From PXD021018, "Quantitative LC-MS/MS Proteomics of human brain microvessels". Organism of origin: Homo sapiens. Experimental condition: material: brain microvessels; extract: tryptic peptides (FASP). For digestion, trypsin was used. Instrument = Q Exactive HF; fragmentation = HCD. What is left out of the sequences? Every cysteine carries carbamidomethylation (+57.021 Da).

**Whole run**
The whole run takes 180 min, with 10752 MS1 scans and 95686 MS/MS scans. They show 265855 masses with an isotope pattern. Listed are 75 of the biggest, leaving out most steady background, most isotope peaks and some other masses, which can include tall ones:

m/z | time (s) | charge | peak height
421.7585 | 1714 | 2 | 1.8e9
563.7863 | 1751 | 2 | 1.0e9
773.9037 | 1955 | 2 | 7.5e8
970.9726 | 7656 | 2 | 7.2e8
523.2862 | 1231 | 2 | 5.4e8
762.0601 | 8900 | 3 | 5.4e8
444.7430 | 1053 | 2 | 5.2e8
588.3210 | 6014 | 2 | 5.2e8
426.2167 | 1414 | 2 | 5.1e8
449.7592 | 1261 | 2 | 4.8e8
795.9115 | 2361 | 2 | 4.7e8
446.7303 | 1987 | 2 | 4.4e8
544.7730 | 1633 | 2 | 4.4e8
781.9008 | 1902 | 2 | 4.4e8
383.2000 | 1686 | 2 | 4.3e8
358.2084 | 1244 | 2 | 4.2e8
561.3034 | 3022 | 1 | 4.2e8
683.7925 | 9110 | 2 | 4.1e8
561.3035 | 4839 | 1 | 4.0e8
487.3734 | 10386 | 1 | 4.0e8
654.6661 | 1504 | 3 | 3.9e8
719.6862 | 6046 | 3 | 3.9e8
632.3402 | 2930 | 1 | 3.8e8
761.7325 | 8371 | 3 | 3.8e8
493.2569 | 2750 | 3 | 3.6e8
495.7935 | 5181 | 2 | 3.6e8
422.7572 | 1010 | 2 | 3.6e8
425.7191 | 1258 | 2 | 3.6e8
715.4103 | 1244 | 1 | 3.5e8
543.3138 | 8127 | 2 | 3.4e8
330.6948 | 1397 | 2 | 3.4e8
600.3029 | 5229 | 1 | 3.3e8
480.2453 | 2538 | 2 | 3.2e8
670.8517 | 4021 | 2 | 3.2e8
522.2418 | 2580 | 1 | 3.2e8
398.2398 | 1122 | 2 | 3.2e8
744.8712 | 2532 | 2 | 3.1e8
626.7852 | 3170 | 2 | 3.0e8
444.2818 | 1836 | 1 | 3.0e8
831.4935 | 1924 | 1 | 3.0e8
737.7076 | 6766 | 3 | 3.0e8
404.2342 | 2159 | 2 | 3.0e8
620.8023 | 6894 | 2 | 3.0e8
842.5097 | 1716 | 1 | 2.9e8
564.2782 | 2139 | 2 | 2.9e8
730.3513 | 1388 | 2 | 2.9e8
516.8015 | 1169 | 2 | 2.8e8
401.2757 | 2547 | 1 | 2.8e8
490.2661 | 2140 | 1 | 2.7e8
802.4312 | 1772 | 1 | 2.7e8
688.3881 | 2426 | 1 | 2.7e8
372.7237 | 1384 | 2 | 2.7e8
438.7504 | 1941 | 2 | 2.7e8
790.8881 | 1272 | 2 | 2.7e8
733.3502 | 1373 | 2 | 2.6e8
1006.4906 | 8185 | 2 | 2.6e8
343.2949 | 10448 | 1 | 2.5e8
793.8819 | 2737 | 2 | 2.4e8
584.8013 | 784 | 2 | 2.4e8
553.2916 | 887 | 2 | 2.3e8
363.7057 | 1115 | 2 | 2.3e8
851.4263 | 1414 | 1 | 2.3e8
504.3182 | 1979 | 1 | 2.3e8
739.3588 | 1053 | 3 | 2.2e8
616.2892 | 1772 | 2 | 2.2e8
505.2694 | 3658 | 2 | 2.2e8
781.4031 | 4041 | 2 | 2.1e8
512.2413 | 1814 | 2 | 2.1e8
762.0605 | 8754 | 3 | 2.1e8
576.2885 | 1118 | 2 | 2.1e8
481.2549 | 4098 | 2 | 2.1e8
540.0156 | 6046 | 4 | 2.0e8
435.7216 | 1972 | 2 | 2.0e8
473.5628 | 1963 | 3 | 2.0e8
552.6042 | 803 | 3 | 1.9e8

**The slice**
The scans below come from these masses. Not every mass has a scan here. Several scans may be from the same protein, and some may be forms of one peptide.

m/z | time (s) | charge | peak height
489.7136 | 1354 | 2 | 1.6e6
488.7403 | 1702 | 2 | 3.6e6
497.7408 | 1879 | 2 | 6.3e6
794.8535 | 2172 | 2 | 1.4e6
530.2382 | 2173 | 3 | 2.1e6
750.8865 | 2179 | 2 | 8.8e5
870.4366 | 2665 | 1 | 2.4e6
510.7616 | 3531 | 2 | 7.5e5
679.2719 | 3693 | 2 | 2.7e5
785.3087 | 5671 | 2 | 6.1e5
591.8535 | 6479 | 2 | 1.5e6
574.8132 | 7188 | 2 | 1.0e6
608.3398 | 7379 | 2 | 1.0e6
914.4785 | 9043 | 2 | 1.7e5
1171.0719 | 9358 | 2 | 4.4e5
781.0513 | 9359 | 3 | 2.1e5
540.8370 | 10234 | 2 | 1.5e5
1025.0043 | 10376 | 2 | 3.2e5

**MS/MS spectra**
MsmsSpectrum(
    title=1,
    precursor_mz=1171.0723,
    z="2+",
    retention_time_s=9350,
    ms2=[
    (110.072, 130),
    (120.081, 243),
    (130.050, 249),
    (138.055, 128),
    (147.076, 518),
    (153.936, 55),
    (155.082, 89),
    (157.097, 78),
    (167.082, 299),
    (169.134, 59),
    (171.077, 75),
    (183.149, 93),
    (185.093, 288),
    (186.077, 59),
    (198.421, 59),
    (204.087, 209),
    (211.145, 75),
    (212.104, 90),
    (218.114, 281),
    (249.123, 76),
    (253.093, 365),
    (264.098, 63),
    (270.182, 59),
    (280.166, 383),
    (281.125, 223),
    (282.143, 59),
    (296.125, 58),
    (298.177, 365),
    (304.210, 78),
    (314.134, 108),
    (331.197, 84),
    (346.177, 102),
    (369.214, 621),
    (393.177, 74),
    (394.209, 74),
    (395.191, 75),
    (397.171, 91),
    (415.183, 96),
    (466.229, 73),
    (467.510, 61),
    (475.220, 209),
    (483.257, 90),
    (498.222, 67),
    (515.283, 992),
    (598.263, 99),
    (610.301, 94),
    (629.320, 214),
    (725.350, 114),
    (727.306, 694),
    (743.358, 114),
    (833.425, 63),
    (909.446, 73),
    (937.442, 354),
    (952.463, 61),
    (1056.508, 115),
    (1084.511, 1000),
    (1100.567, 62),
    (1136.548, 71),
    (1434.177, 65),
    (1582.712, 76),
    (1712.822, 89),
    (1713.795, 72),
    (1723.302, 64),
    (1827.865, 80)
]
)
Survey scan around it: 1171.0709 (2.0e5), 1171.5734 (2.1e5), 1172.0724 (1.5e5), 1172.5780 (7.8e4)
Assignment: HDPTFEPLFPSETTLNPSLAQ [0.99]
Labelled peaks: 147.08 y_1 +Q, 218.11 y_2 +A, 331.20 y_3 +L, 515.28 y_5 +PS, 253.09 b_2 +HD, 598.26 b_5 +PTF, 727.31 b_6 +E, 937.44 b_8 +PL, 1084.51 b_9 +F, 1712.82 b_15, 130.05 y_1-NH3, 909.45 a_8, 157.10 PS-CO internal, 167.08 PS-H2O internal, 183.15 PL-CO internal, 185.09 PS internal, 211.15 PL internal, 212.10 NP internal, 249.12 TF internal, 280.17 PSL-H2O internal, 296.13 DPT-H2O internal, 298.18 PSL internal, 314.13 DPT internal, 346.18 PTF internal, 369.21 PSLA internal, 415.18 PSET internal, 475.22 PTFE internal, 629.32 PSETTL internal, 110.07 immonium H, 120.08 immonium F

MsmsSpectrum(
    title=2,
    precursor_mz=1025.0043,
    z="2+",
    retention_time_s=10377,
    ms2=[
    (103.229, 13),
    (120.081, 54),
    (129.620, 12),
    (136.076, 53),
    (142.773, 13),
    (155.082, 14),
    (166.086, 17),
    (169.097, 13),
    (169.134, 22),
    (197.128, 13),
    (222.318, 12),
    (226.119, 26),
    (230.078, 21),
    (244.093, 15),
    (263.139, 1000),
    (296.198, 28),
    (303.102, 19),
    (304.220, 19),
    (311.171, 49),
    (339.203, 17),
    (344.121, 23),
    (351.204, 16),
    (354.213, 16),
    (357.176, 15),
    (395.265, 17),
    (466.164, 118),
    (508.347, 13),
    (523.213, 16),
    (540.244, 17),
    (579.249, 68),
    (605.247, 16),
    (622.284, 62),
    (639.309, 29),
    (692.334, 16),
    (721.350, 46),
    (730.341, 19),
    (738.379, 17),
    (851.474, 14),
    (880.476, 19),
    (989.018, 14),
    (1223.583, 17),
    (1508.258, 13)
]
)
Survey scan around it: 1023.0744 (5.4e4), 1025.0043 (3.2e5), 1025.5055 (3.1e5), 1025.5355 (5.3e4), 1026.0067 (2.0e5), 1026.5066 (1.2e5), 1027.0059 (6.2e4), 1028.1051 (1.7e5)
Assignment: DNNPVVVLENELMYGVPF [0.98]
Labelled peaks: 166.09 y_1 +F, 263.14 y_2 +P, 230.08 b_2 +DN, 344.12 b_3 +N, 540.24 b_5 +PV, 639.31 b_6 +V, 738.38 b_7 +V, 851.47 b_8 +L, 1223.58 b_11 +ENE, 523.21 b_5-NH3, 622.28 b_6-NH3, 721.35 b_7-NH3, 169.13 PV-CO internal, 197.13 PV internal, 244.09 EN internal, 296.20 PVV internal, 311.17 NPV internal, 357.18 LEN internal, 395.27 PVVV internal, 508.35 PVVVL internal, 120.08 immonium F, 136.08 immonium Y

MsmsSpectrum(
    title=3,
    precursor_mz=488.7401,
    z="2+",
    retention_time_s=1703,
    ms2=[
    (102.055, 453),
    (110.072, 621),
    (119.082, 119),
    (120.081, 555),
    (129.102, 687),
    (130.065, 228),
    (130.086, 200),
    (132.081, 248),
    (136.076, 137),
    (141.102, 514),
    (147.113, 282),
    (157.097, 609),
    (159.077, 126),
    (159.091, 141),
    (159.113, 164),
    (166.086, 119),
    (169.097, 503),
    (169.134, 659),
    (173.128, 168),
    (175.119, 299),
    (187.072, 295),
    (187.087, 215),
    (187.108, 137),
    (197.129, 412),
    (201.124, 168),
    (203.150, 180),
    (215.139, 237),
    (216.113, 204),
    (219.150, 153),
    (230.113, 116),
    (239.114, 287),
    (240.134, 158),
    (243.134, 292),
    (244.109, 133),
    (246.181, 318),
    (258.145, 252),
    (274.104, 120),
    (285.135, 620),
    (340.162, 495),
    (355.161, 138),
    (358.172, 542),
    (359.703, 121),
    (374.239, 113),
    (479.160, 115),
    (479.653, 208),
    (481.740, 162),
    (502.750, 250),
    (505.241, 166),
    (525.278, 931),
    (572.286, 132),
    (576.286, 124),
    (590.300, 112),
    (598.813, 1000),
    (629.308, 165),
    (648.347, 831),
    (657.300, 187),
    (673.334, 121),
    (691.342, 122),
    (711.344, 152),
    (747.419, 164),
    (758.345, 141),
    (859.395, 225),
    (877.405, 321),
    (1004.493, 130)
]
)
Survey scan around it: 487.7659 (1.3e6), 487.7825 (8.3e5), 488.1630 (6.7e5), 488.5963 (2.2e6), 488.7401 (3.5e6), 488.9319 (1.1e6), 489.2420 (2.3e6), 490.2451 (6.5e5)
Assignment: VGESVFHTT [0.99]
Labelled peaks: 358.17 y_3 +HTT, 505.24 y_4 +F, 691.34 y_6 +SV, 877.41 y_8 +GE, 157.10 b_2 +VG, 102.06 y_1-H2O, 340.16 y_3-H2O, 673.33 y_6-H2O, 859.40 y_8-H2O, 355.16 b_4-H2O, 129.10 a_2, 258.15 a_3, 274.10 GES internal, 110.07 immonium H, 120.08 immonium F

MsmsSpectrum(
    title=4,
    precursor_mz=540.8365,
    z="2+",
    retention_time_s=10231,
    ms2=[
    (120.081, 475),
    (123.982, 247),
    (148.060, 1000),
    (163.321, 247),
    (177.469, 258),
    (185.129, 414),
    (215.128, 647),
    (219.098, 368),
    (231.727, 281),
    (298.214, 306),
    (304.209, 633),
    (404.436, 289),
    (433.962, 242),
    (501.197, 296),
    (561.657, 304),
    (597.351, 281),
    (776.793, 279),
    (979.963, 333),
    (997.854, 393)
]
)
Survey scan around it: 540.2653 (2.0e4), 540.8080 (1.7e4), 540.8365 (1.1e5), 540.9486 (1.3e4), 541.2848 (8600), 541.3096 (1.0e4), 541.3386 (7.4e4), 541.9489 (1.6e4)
Assignment: IALLPLLQAE [0.80]; or anything else [0.20]
Labelled peaks: 148.06 y_1 +E, 219.10 y_2 +A, 185.13 b_2 +IA, 298.21 b_3 +L

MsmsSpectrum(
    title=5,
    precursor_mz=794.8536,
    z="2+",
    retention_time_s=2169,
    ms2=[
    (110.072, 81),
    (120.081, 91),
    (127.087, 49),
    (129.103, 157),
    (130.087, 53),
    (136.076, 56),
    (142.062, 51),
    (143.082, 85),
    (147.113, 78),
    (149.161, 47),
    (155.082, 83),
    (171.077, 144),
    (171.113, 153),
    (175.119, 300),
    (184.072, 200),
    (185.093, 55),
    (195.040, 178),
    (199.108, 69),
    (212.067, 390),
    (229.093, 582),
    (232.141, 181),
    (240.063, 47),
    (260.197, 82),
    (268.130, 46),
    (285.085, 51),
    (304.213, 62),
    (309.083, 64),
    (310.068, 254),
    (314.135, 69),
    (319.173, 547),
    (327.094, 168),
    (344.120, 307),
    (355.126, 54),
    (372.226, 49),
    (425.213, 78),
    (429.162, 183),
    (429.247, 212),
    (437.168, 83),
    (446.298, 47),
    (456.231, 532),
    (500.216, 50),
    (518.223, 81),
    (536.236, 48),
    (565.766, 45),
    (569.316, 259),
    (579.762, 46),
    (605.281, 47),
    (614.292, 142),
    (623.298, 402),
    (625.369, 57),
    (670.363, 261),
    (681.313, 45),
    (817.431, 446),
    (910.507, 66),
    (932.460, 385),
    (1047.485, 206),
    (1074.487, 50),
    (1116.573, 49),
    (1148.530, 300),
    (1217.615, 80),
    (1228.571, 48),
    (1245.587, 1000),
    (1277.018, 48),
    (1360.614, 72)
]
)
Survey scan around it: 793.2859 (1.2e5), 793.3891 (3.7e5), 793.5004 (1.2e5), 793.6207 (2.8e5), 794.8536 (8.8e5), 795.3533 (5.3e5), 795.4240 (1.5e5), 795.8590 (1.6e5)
Assignment: NNDPTDDFTLHSGR [0.99]
Labelled peaks: 175.12 y_1 +R, 232.14 y_2 +G, 319.17 y_3 +S, 456.23 y_4 +H, 569.32 y_5 +L, 670.36 y_6 +T, 817.43 y_7 +F, 932.46 y_8 +D, 1047.49 y_9 +D, 1148.53 y_10 +T, 1245.59 y_11 +P, 623.30 y_11++, 1360.61 y_12 +D, 229.09 b_2 +NN, 344.12 b_3 +D, 565.77 y_10-H2O++, 1228.57 y_11-NH3, 614.29 y_11-H2O++, 212.07 b_2-NH3, 327.09 b_3-NH3, 171.11 PT-CO internal, 199.11 PT internal, 314.14 DPT internal, 429.16 DPTD internal, 110.07 immonium H, 120.08 immonium F

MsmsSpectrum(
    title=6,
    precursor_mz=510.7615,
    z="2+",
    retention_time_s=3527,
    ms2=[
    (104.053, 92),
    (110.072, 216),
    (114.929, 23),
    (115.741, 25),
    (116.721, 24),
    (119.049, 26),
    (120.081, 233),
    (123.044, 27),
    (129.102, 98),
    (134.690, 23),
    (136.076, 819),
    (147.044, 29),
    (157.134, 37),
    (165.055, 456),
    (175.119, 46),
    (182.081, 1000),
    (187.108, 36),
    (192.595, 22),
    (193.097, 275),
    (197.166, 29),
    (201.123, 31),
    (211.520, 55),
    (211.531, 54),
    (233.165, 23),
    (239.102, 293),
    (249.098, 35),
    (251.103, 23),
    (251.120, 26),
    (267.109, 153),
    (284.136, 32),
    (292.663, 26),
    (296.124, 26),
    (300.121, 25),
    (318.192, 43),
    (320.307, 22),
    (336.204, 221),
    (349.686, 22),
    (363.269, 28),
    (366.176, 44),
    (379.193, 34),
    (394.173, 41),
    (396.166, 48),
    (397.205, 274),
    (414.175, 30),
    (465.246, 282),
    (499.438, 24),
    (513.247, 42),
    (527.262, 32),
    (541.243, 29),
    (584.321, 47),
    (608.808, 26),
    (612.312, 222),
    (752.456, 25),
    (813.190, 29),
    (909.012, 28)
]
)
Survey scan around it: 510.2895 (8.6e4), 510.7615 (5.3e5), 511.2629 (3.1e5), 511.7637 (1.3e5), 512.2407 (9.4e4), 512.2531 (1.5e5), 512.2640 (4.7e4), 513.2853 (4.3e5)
Assignment: VVHEFIGGY [0.99]
Labelled peaks: 182.08 y_1 +Y, 239.10 y_2 +G, 296.12 y_3 +G, 336.20 b_3 +VVH, 465.25 b_4 +E, 612.31 b_5 +F, 318.19 b_3-H2O, 584.32 a_5, 249.10 HE-H2O internal, 267.11 HE internal, 366.18 VHE internal, 396.17 HEF-H2O internal, 414.18 HEF internal, 513.25 VHEF internal, 527.26 HEFI internal, 110.07 immonium H, 120.08 immonium F, 136.08 immonium Y

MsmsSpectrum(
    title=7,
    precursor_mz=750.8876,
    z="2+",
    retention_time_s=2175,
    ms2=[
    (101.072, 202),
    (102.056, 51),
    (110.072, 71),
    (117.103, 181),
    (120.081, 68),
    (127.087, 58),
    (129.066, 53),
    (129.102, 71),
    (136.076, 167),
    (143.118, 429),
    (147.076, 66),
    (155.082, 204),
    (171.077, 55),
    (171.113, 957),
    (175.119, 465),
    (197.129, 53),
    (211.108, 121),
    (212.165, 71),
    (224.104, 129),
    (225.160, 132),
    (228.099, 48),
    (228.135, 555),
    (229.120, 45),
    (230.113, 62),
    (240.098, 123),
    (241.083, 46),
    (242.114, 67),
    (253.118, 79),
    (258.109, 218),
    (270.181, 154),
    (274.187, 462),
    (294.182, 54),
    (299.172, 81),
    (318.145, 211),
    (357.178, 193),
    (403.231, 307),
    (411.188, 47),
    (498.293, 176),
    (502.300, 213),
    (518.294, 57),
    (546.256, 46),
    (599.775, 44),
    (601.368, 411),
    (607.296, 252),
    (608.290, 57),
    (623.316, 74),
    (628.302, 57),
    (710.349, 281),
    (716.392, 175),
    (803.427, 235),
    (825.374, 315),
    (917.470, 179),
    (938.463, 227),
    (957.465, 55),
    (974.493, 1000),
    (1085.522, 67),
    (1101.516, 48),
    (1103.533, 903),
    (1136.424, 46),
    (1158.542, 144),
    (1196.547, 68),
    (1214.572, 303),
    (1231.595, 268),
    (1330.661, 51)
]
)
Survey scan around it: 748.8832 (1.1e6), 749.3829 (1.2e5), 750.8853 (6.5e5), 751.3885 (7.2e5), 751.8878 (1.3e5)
Assignment: VAVQEGNSDVVEVR [0.99]
Labelled peaks: 175.12 y_1 +R, 274.19 y_2 +V, 403.23 y_3 +E, 502.30 y_4 +V, 601.37 y_5 +V, 716.39 y_6 +D, 803.43 y_7 +S, 917.47 y_8 +N, 974.49 y_9 +G, 1103.53 y_10 +E, 1231.60 y_11 +Q, 1330.66 y_12 +V, 171.11 b_2 +VA, 270.18 b_3 +V, 957.47 y_9-NH3, 1085.52 y_10-H2O, 1214.57 y_11-NH3, 607.30 y_11-H2O++, 143.12 a_2, 211.11 VE-H2O internal, 228.14 VQ internal, 229.12 VE internal, 230.11 QE-CO internal, 240.10 QE-H2O internal, 258.11 QE internal, 299.17 AVQ internal, 357.18 VQE internal, 101.07 immonium Q, 102.06 immonium E

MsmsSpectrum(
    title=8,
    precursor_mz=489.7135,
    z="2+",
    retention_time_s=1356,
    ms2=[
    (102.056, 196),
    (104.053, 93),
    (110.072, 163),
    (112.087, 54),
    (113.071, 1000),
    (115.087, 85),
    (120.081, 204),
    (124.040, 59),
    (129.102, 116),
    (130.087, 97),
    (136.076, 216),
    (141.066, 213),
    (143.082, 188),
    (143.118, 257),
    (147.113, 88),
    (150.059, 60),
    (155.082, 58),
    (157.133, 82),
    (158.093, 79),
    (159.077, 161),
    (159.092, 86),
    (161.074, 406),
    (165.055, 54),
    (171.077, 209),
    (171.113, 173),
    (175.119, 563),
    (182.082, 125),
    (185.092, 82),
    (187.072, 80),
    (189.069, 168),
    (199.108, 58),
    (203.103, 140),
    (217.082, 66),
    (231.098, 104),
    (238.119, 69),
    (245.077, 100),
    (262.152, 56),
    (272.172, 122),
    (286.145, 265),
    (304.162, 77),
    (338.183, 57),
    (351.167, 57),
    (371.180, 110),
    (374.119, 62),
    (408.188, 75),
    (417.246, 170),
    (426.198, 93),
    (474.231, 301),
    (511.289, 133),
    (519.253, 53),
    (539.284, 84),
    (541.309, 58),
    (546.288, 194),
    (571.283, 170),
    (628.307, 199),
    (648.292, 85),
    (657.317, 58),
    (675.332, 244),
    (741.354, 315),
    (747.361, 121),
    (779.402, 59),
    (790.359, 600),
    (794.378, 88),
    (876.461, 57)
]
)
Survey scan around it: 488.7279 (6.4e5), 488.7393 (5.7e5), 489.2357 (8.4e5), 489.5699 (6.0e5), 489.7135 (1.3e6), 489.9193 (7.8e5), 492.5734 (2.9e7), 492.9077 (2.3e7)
Assignment: GMDEELER [0.99]
Labelled peaks: 175.12 y_1 +R, 304.16 y_2 +E, 417.25 y_3 +L, 546.29 y_4 +E, 675.33 y_5 +E, 790.36 y_6 +D, 189.07 b_2 +GM, 158.09 y_1-NH3, 657.32 y_5-H2O, 161.07 a_2, 374.12 DEE internal, 102.06 immonium E, 104.05 immonium M, 112.09 immonium R-NH3

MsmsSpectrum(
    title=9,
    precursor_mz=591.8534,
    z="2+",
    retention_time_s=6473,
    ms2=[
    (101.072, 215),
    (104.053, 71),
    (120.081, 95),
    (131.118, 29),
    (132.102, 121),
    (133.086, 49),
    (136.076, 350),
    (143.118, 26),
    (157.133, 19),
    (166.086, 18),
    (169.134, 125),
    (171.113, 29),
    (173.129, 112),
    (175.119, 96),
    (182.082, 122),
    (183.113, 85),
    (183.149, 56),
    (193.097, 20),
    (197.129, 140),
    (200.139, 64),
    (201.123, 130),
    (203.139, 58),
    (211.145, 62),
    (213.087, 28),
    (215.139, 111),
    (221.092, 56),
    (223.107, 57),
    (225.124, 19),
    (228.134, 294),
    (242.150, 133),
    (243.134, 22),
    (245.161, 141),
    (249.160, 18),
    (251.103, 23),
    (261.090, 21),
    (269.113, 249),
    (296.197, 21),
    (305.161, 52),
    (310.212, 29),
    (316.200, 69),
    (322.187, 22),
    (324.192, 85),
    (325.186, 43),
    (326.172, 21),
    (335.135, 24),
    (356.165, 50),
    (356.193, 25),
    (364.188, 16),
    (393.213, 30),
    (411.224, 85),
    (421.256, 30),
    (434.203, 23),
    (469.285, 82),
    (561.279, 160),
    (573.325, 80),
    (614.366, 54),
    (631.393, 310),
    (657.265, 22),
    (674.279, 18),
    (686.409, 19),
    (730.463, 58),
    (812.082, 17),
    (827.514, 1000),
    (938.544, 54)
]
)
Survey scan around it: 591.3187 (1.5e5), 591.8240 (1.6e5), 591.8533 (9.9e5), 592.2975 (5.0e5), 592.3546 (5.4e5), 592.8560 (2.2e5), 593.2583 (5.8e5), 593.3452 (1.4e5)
Assignment: GGLQPVPIVFR [0.99]
Labelled peaks: 175.12 y_1 +R, 322.19 y_2 +F, 421.26 y_3 +V, 631.39 y_5 +PI, 316.20 y_5++, 730.46 y_6 +V, 827.51 y_7 +P, 228.13 b_3 +GGL, 356.19 b_4 +Q, 305.16 y_2-NH3, 614.37 y_5-NH3, 938.54 y_8-NH3, 200.14 a_3, 310.21 VPI internal, 325.19 QPV internal, 101.07 immonium Q, 120.08 immonium F

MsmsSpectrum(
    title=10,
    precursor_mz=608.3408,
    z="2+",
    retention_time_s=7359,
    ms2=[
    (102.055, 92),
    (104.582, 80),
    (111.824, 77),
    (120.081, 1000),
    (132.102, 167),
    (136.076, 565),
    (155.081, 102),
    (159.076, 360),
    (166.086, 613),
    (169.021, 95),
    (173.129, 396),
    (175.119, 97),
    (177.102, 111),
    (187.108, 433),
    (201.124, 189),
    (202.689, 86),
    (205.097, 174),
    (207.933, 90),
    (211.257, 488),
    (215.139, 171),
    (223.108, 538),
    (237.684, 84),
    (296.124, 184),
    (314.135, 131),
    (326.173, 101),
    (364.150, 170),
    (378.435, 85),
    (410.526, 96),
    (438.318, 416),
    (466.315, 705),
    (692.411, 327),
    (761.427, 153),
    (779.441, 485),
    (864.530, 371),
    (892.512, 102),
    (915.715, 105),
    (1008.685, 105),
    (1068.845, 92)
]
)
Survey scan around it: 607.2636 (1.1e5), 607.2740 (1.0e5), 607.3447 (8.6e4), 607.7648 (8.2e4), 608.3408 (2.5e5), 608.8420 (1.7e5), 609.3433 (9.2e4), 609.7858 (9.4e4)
Assignment: RLPVPESITGF [0.99]
Labelled peaks: 166.09 y_1 +F, 223.11 y_2 +G, 466.32 b_4, 692.41 b_6 +PE, 779.44 b_7 +S, 205.10 y_2-H2O, 761.43 b_7-H2O, 438.32 a_4, 159.08 TG internal, 173.13 SI-CO internal, 201.12 SI internal, 215.14 IT internal, 296.12 PES-H2O internal, 314.14 PES internal, 326.17 VPE internal, 102.06 immonium E, 120.08 immonium F

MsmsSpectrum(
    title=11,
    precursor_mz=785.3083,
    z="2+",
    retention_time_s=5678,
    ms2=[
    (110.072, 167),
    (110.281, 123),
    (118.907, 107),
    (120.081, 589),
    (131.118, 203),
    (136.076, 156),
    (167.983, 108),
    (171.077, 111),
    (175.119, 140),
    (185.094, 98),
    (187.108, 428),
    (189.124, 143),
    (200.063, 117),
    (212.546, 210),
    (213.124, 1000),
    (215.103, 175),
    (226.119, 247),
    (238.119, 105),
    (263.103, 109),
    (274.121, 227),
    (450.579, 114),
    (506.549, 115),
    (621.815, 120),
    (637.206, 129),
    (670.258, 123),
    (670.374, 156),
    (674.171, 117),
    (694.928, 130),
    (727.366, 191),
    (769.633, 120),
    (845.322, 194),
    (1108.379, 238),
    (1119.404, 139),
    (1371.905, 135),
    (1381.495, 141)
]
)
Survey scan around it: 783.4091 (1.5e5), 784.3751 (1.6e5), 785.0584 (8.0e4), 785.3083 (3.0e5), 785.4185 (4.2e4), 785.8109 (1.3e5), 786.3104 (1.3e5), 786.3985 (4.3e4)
Assignment: LCGDDHFCNFDVA [0.80]; or anything else [0.20]
Labelled peaks: 189.12 y_2 +VA, 274.12 b_2 +LC, 845.32 b_7, 1119.40 b_9 +CN, 1381.50 b_11 +FD, 110.07 immonium H, 120.08 immonium F

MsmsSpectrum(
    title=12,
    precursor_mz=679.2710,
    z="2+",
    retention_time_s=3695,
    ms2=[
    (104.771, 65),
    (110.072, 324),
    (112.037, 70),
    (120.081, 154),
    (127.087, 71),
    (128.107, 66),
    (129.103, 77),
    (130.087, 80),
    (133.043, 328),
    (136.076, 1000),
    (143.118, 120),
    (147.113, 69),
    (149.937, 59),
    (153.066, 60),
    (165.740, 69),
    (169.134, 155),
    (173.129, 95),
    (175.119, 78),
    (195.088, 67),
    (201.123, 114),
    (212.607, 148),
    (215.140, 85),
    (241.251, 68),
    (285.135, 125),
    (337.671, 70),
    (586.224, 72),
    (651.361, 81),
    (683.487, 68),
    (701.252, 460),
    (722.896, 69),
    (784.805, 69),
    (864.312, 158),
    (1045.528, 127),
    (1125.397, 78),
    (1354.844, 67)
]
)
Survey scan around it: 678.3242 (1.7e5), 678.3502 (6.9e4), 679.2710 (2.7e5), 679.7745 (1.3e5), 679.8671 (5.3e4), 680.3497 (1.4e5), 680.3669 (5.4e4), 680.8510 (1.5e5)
Assignment: HFDGEDYTCIT [0.99]
Labelled peaks: 285.14 b_2 +HF, 586.22 b_5 +DGE, 701.25 b_6 +D, 864.31 b_7 +Y, 1125.40 b_9 +TC, 215.14 y_2-H2O, 110.07 immonium H, 120.08 immonium F, 133.04 immonium C(cam), 136.08 immonium Y

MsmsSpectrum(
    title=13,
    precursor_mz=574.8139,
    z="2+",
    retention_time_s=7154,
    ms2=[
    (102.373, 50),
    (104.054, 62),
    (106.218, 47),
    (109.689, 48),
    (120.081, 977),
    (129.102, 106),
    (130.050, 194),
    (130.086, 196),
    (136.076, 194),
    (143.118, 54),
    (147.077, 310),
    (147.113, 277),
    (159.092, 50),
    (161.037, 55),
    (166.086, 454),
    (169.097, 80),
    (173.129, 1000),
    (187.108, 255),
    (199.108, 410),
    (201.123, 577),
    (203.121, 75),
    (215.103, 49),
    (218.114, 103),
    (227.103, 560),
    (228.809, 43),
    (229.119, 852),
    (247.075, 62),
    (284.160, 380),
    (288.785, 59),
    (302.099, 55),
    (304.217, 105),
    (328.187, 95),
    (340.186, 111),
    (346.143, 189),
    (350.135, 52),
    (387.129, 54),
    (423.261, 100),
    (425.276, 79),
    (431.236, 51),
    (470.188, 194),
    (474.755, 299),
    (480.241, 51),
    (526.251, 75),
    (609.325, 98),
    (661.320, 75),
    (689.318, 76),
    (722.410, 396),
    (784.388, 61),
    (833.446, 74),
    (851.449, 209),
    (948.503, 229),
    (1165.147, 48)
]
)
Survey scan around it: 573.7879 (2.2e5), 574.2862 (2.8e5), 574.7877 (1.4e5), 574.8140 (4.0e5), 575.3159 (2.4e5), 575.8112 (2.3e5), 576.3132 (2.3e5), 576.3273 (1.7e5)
Assignment: SIPELADYIK [0.99]
Labelled peaks: 147.11 y_1 +K, 423.26 y_3 +YI, 609.33 y_5 +AD, 722.41 y_6 +L, 851.45 y_7 +E, 948.50 y_8 +P, 474.76 y_8++, 201.12 b_2 +SI, 129.10 y_1-H2O, 130.09 y_1-NH3, 833.45 y_7-H2O, 173.13 a_2, 340.19 IPE internal, 350.14 ADY internal, 526.25 PELAD internal, 689.32 PELADY internal, 136.08 immonium Y

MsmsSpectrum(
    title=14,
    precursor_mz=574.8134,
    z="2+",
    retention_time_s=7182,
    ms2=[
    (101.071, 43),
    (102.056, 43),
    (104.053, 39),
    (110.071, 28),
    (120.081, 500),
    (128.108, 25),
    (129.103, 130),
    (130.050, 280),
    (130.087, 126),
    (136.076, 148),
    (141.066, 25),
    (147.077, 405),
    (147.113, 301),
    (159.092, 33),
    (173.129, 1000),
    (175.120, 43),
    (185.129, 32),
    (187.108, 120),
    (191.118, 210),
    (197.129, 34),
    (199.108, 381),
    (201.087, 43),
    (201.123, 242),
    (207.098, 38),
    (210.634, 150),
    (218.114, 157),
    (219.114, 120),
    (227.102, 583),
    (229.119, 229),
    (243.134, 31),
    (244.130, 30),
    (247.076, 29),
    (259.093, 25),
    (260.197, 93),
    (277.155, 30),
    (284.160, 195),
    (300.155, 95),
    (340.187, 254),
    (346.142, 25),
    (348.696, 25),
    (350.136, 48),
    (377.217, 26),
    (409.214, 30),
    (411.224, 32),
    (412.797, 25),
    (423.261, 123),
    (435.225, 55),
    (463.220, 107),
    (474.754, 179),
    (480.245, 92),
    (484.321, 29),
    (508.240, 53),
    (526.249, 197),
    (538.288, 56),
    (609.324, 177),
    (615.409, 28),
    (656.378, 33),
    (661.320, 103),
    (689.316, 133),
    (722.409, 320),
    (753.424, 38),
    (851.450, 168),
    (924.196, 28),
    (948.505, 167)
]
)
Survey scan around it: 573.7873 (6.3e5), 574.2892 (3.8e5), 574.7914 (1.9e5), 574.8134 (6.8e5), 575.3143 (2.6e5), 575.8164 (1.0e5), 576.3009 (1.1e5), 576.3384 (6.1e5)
The same precursor as scan 13 and at about the same time. Shared peaks include that scan's b_2, y_1, y_3, y_5, y_6, y_7, y_8 and y_8++.
Assignment: SIPELADYIK [0.99]
Labelled peaks: 147.11 y_1 +K, 260.20 y_2 +I, 423.26 y_3 +Y, 538.29 y_4 +D, 609.32 y_5 +A, 722.41 y_6 +L, 851.45 y_7 +E, 948.51 y_8 +P, 474.75 y_8++, 201.12 b_2 +SI, 129.10 y_1-H2O, 130.09 y_1-NH3, 173.13 a_2, 300.16 LAD internal, 340.19 IPE internal, 350.14 ADY internal, 411.22 PELA internal, 463.22 LADY internal, 526.25 PELAD internal, 689.32 PELADY internal, 102.06 immonium E, 136.08 immonium Y

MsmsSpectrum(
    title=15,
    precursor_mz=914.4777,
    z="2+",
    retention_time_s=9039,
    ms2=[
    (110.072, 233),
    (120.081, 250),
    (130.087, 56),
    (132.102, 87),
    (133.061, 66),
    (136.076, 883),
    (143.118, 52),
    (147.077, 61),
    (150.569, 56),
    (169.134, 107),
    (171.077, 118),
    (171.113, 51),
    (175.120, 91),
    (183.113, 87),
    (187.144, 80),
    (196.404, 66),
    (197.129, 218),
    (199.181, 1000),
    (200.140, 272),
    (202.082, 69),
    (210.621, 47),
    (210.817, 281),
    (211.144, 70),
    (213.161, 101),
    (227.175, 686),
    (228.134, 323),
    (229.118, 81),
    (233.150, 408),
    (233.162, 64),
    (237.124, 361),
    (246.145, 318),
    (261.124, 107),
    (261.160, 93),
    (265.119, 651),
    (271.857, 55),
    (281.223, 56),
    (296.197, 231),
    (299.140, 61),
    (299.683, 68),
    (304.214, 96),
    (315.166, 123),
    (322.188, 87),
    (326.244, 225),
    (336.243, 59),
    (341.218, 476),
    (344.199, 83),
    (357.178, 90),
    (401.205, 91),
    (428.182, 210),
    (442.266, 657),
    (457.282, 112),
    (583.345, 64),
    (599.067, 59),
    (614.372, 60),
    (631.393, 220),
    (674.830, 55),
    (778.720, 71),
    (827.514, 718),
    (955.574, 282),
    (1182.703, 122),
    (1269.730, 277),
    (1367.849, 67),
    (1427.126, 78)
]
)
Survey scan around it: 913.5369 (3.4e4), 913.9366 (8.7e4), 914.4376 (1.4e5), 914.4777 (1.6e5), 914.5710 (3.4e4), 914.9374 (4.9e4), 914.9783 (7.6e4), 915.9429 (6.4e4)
Compared with scan 9, this peptide measures about 645.25 Da heavier. Recurring here: that scan's y_1, y_2, y_5 and y_7.
Assignment: TYYMSGGLQPVPIVFR [0.99]
Labelled peaks: 175.12 y_1 +R, 322.19 y_2 +F, 631.39 y_5 +PIV, 827.51 y_7 +PV, 955.57 y_8 +Q, 1182.70 y_11 +GGL, 1269.73 y_12 +S, 265.12 b_2 +TY, 428.18 b_3 +Y, 614.37 y_5-NH3, 583.35 y_11-NH3++, 237.12 a_2, 202.08 SGG internal, 228.13 GGL internal, 315.17 SGGL internal, 457.28 PIVF internal, 120.08 immonium F, 136.08 immonium Y

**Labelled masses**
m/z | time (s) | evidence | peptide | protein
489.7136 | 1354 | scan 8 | GMDEELER | PDHB
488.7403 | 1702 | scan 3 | VGESVFHTT | NDUFA13
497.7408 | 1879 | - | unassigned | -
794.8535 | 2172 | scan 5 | NNDPTDDFTLHSGR | SUSD2
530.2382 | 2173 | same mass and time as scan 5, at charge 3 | NNDPTDDFTLHSGR | SUSD2
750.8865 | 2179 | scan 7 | VAVQEGNSDVVEVR | SUSD2
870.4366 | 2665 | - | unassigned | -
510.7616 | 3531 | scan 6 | VVHEFIGGY | FERMT2
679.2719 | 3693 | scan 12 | HFDGEDYTCIT | TOP2B
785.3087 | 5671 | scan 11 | LCGDDHFCNFDVA (uncertain) | SUSD2, if the peptide is right
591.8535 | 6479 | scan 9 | GGLQPVPIVFR | PDHB
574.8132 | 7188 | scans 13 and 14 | SIPELADYIK | FERMT2
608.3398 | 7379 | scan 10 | RLPVPESITGF | CISD2
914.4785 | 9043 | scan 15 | TYYMSGGLQPVPIVFR | PDHB
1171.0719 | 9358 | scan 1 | HDPTFEPLFPSETTLNPSLAQ | SUSD2
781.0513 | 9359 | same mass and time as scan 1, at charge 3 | HDPTFEPLFPSETTLNPSLAQ | SUSD2
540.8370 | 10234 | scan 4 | IALLPLLQAE (uncertain) | NDUFA13, if the peptide is right
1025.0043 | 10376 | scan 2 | DNNPVVVLENELMYGVPF | PDHB

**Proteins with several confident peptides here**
- Scans 1, 5 and 7: 3 peptides of Sushi domain-containing protein 2 (SUSD2, Q9UGT4). These scans cover residues 506-519, 600-613 and 657-677 of its 822 residues. Scan 11 may belong here too.
- Scans 2, 8, 9 and 15: 4 peptides of Pyruvate dehydrogenase E1 component subunit beta, mitochondrial (PDHB, P11177). These scans cover residues 42-49, 130-145 and 193-210 of its 359 residues.
- Scans 6, 13 and 14: 2 peptides of Fermitin family homolog 2 (FERMT2, Q96AC1). These scans cover residues 371-380 and 645-653 of its 680 residues.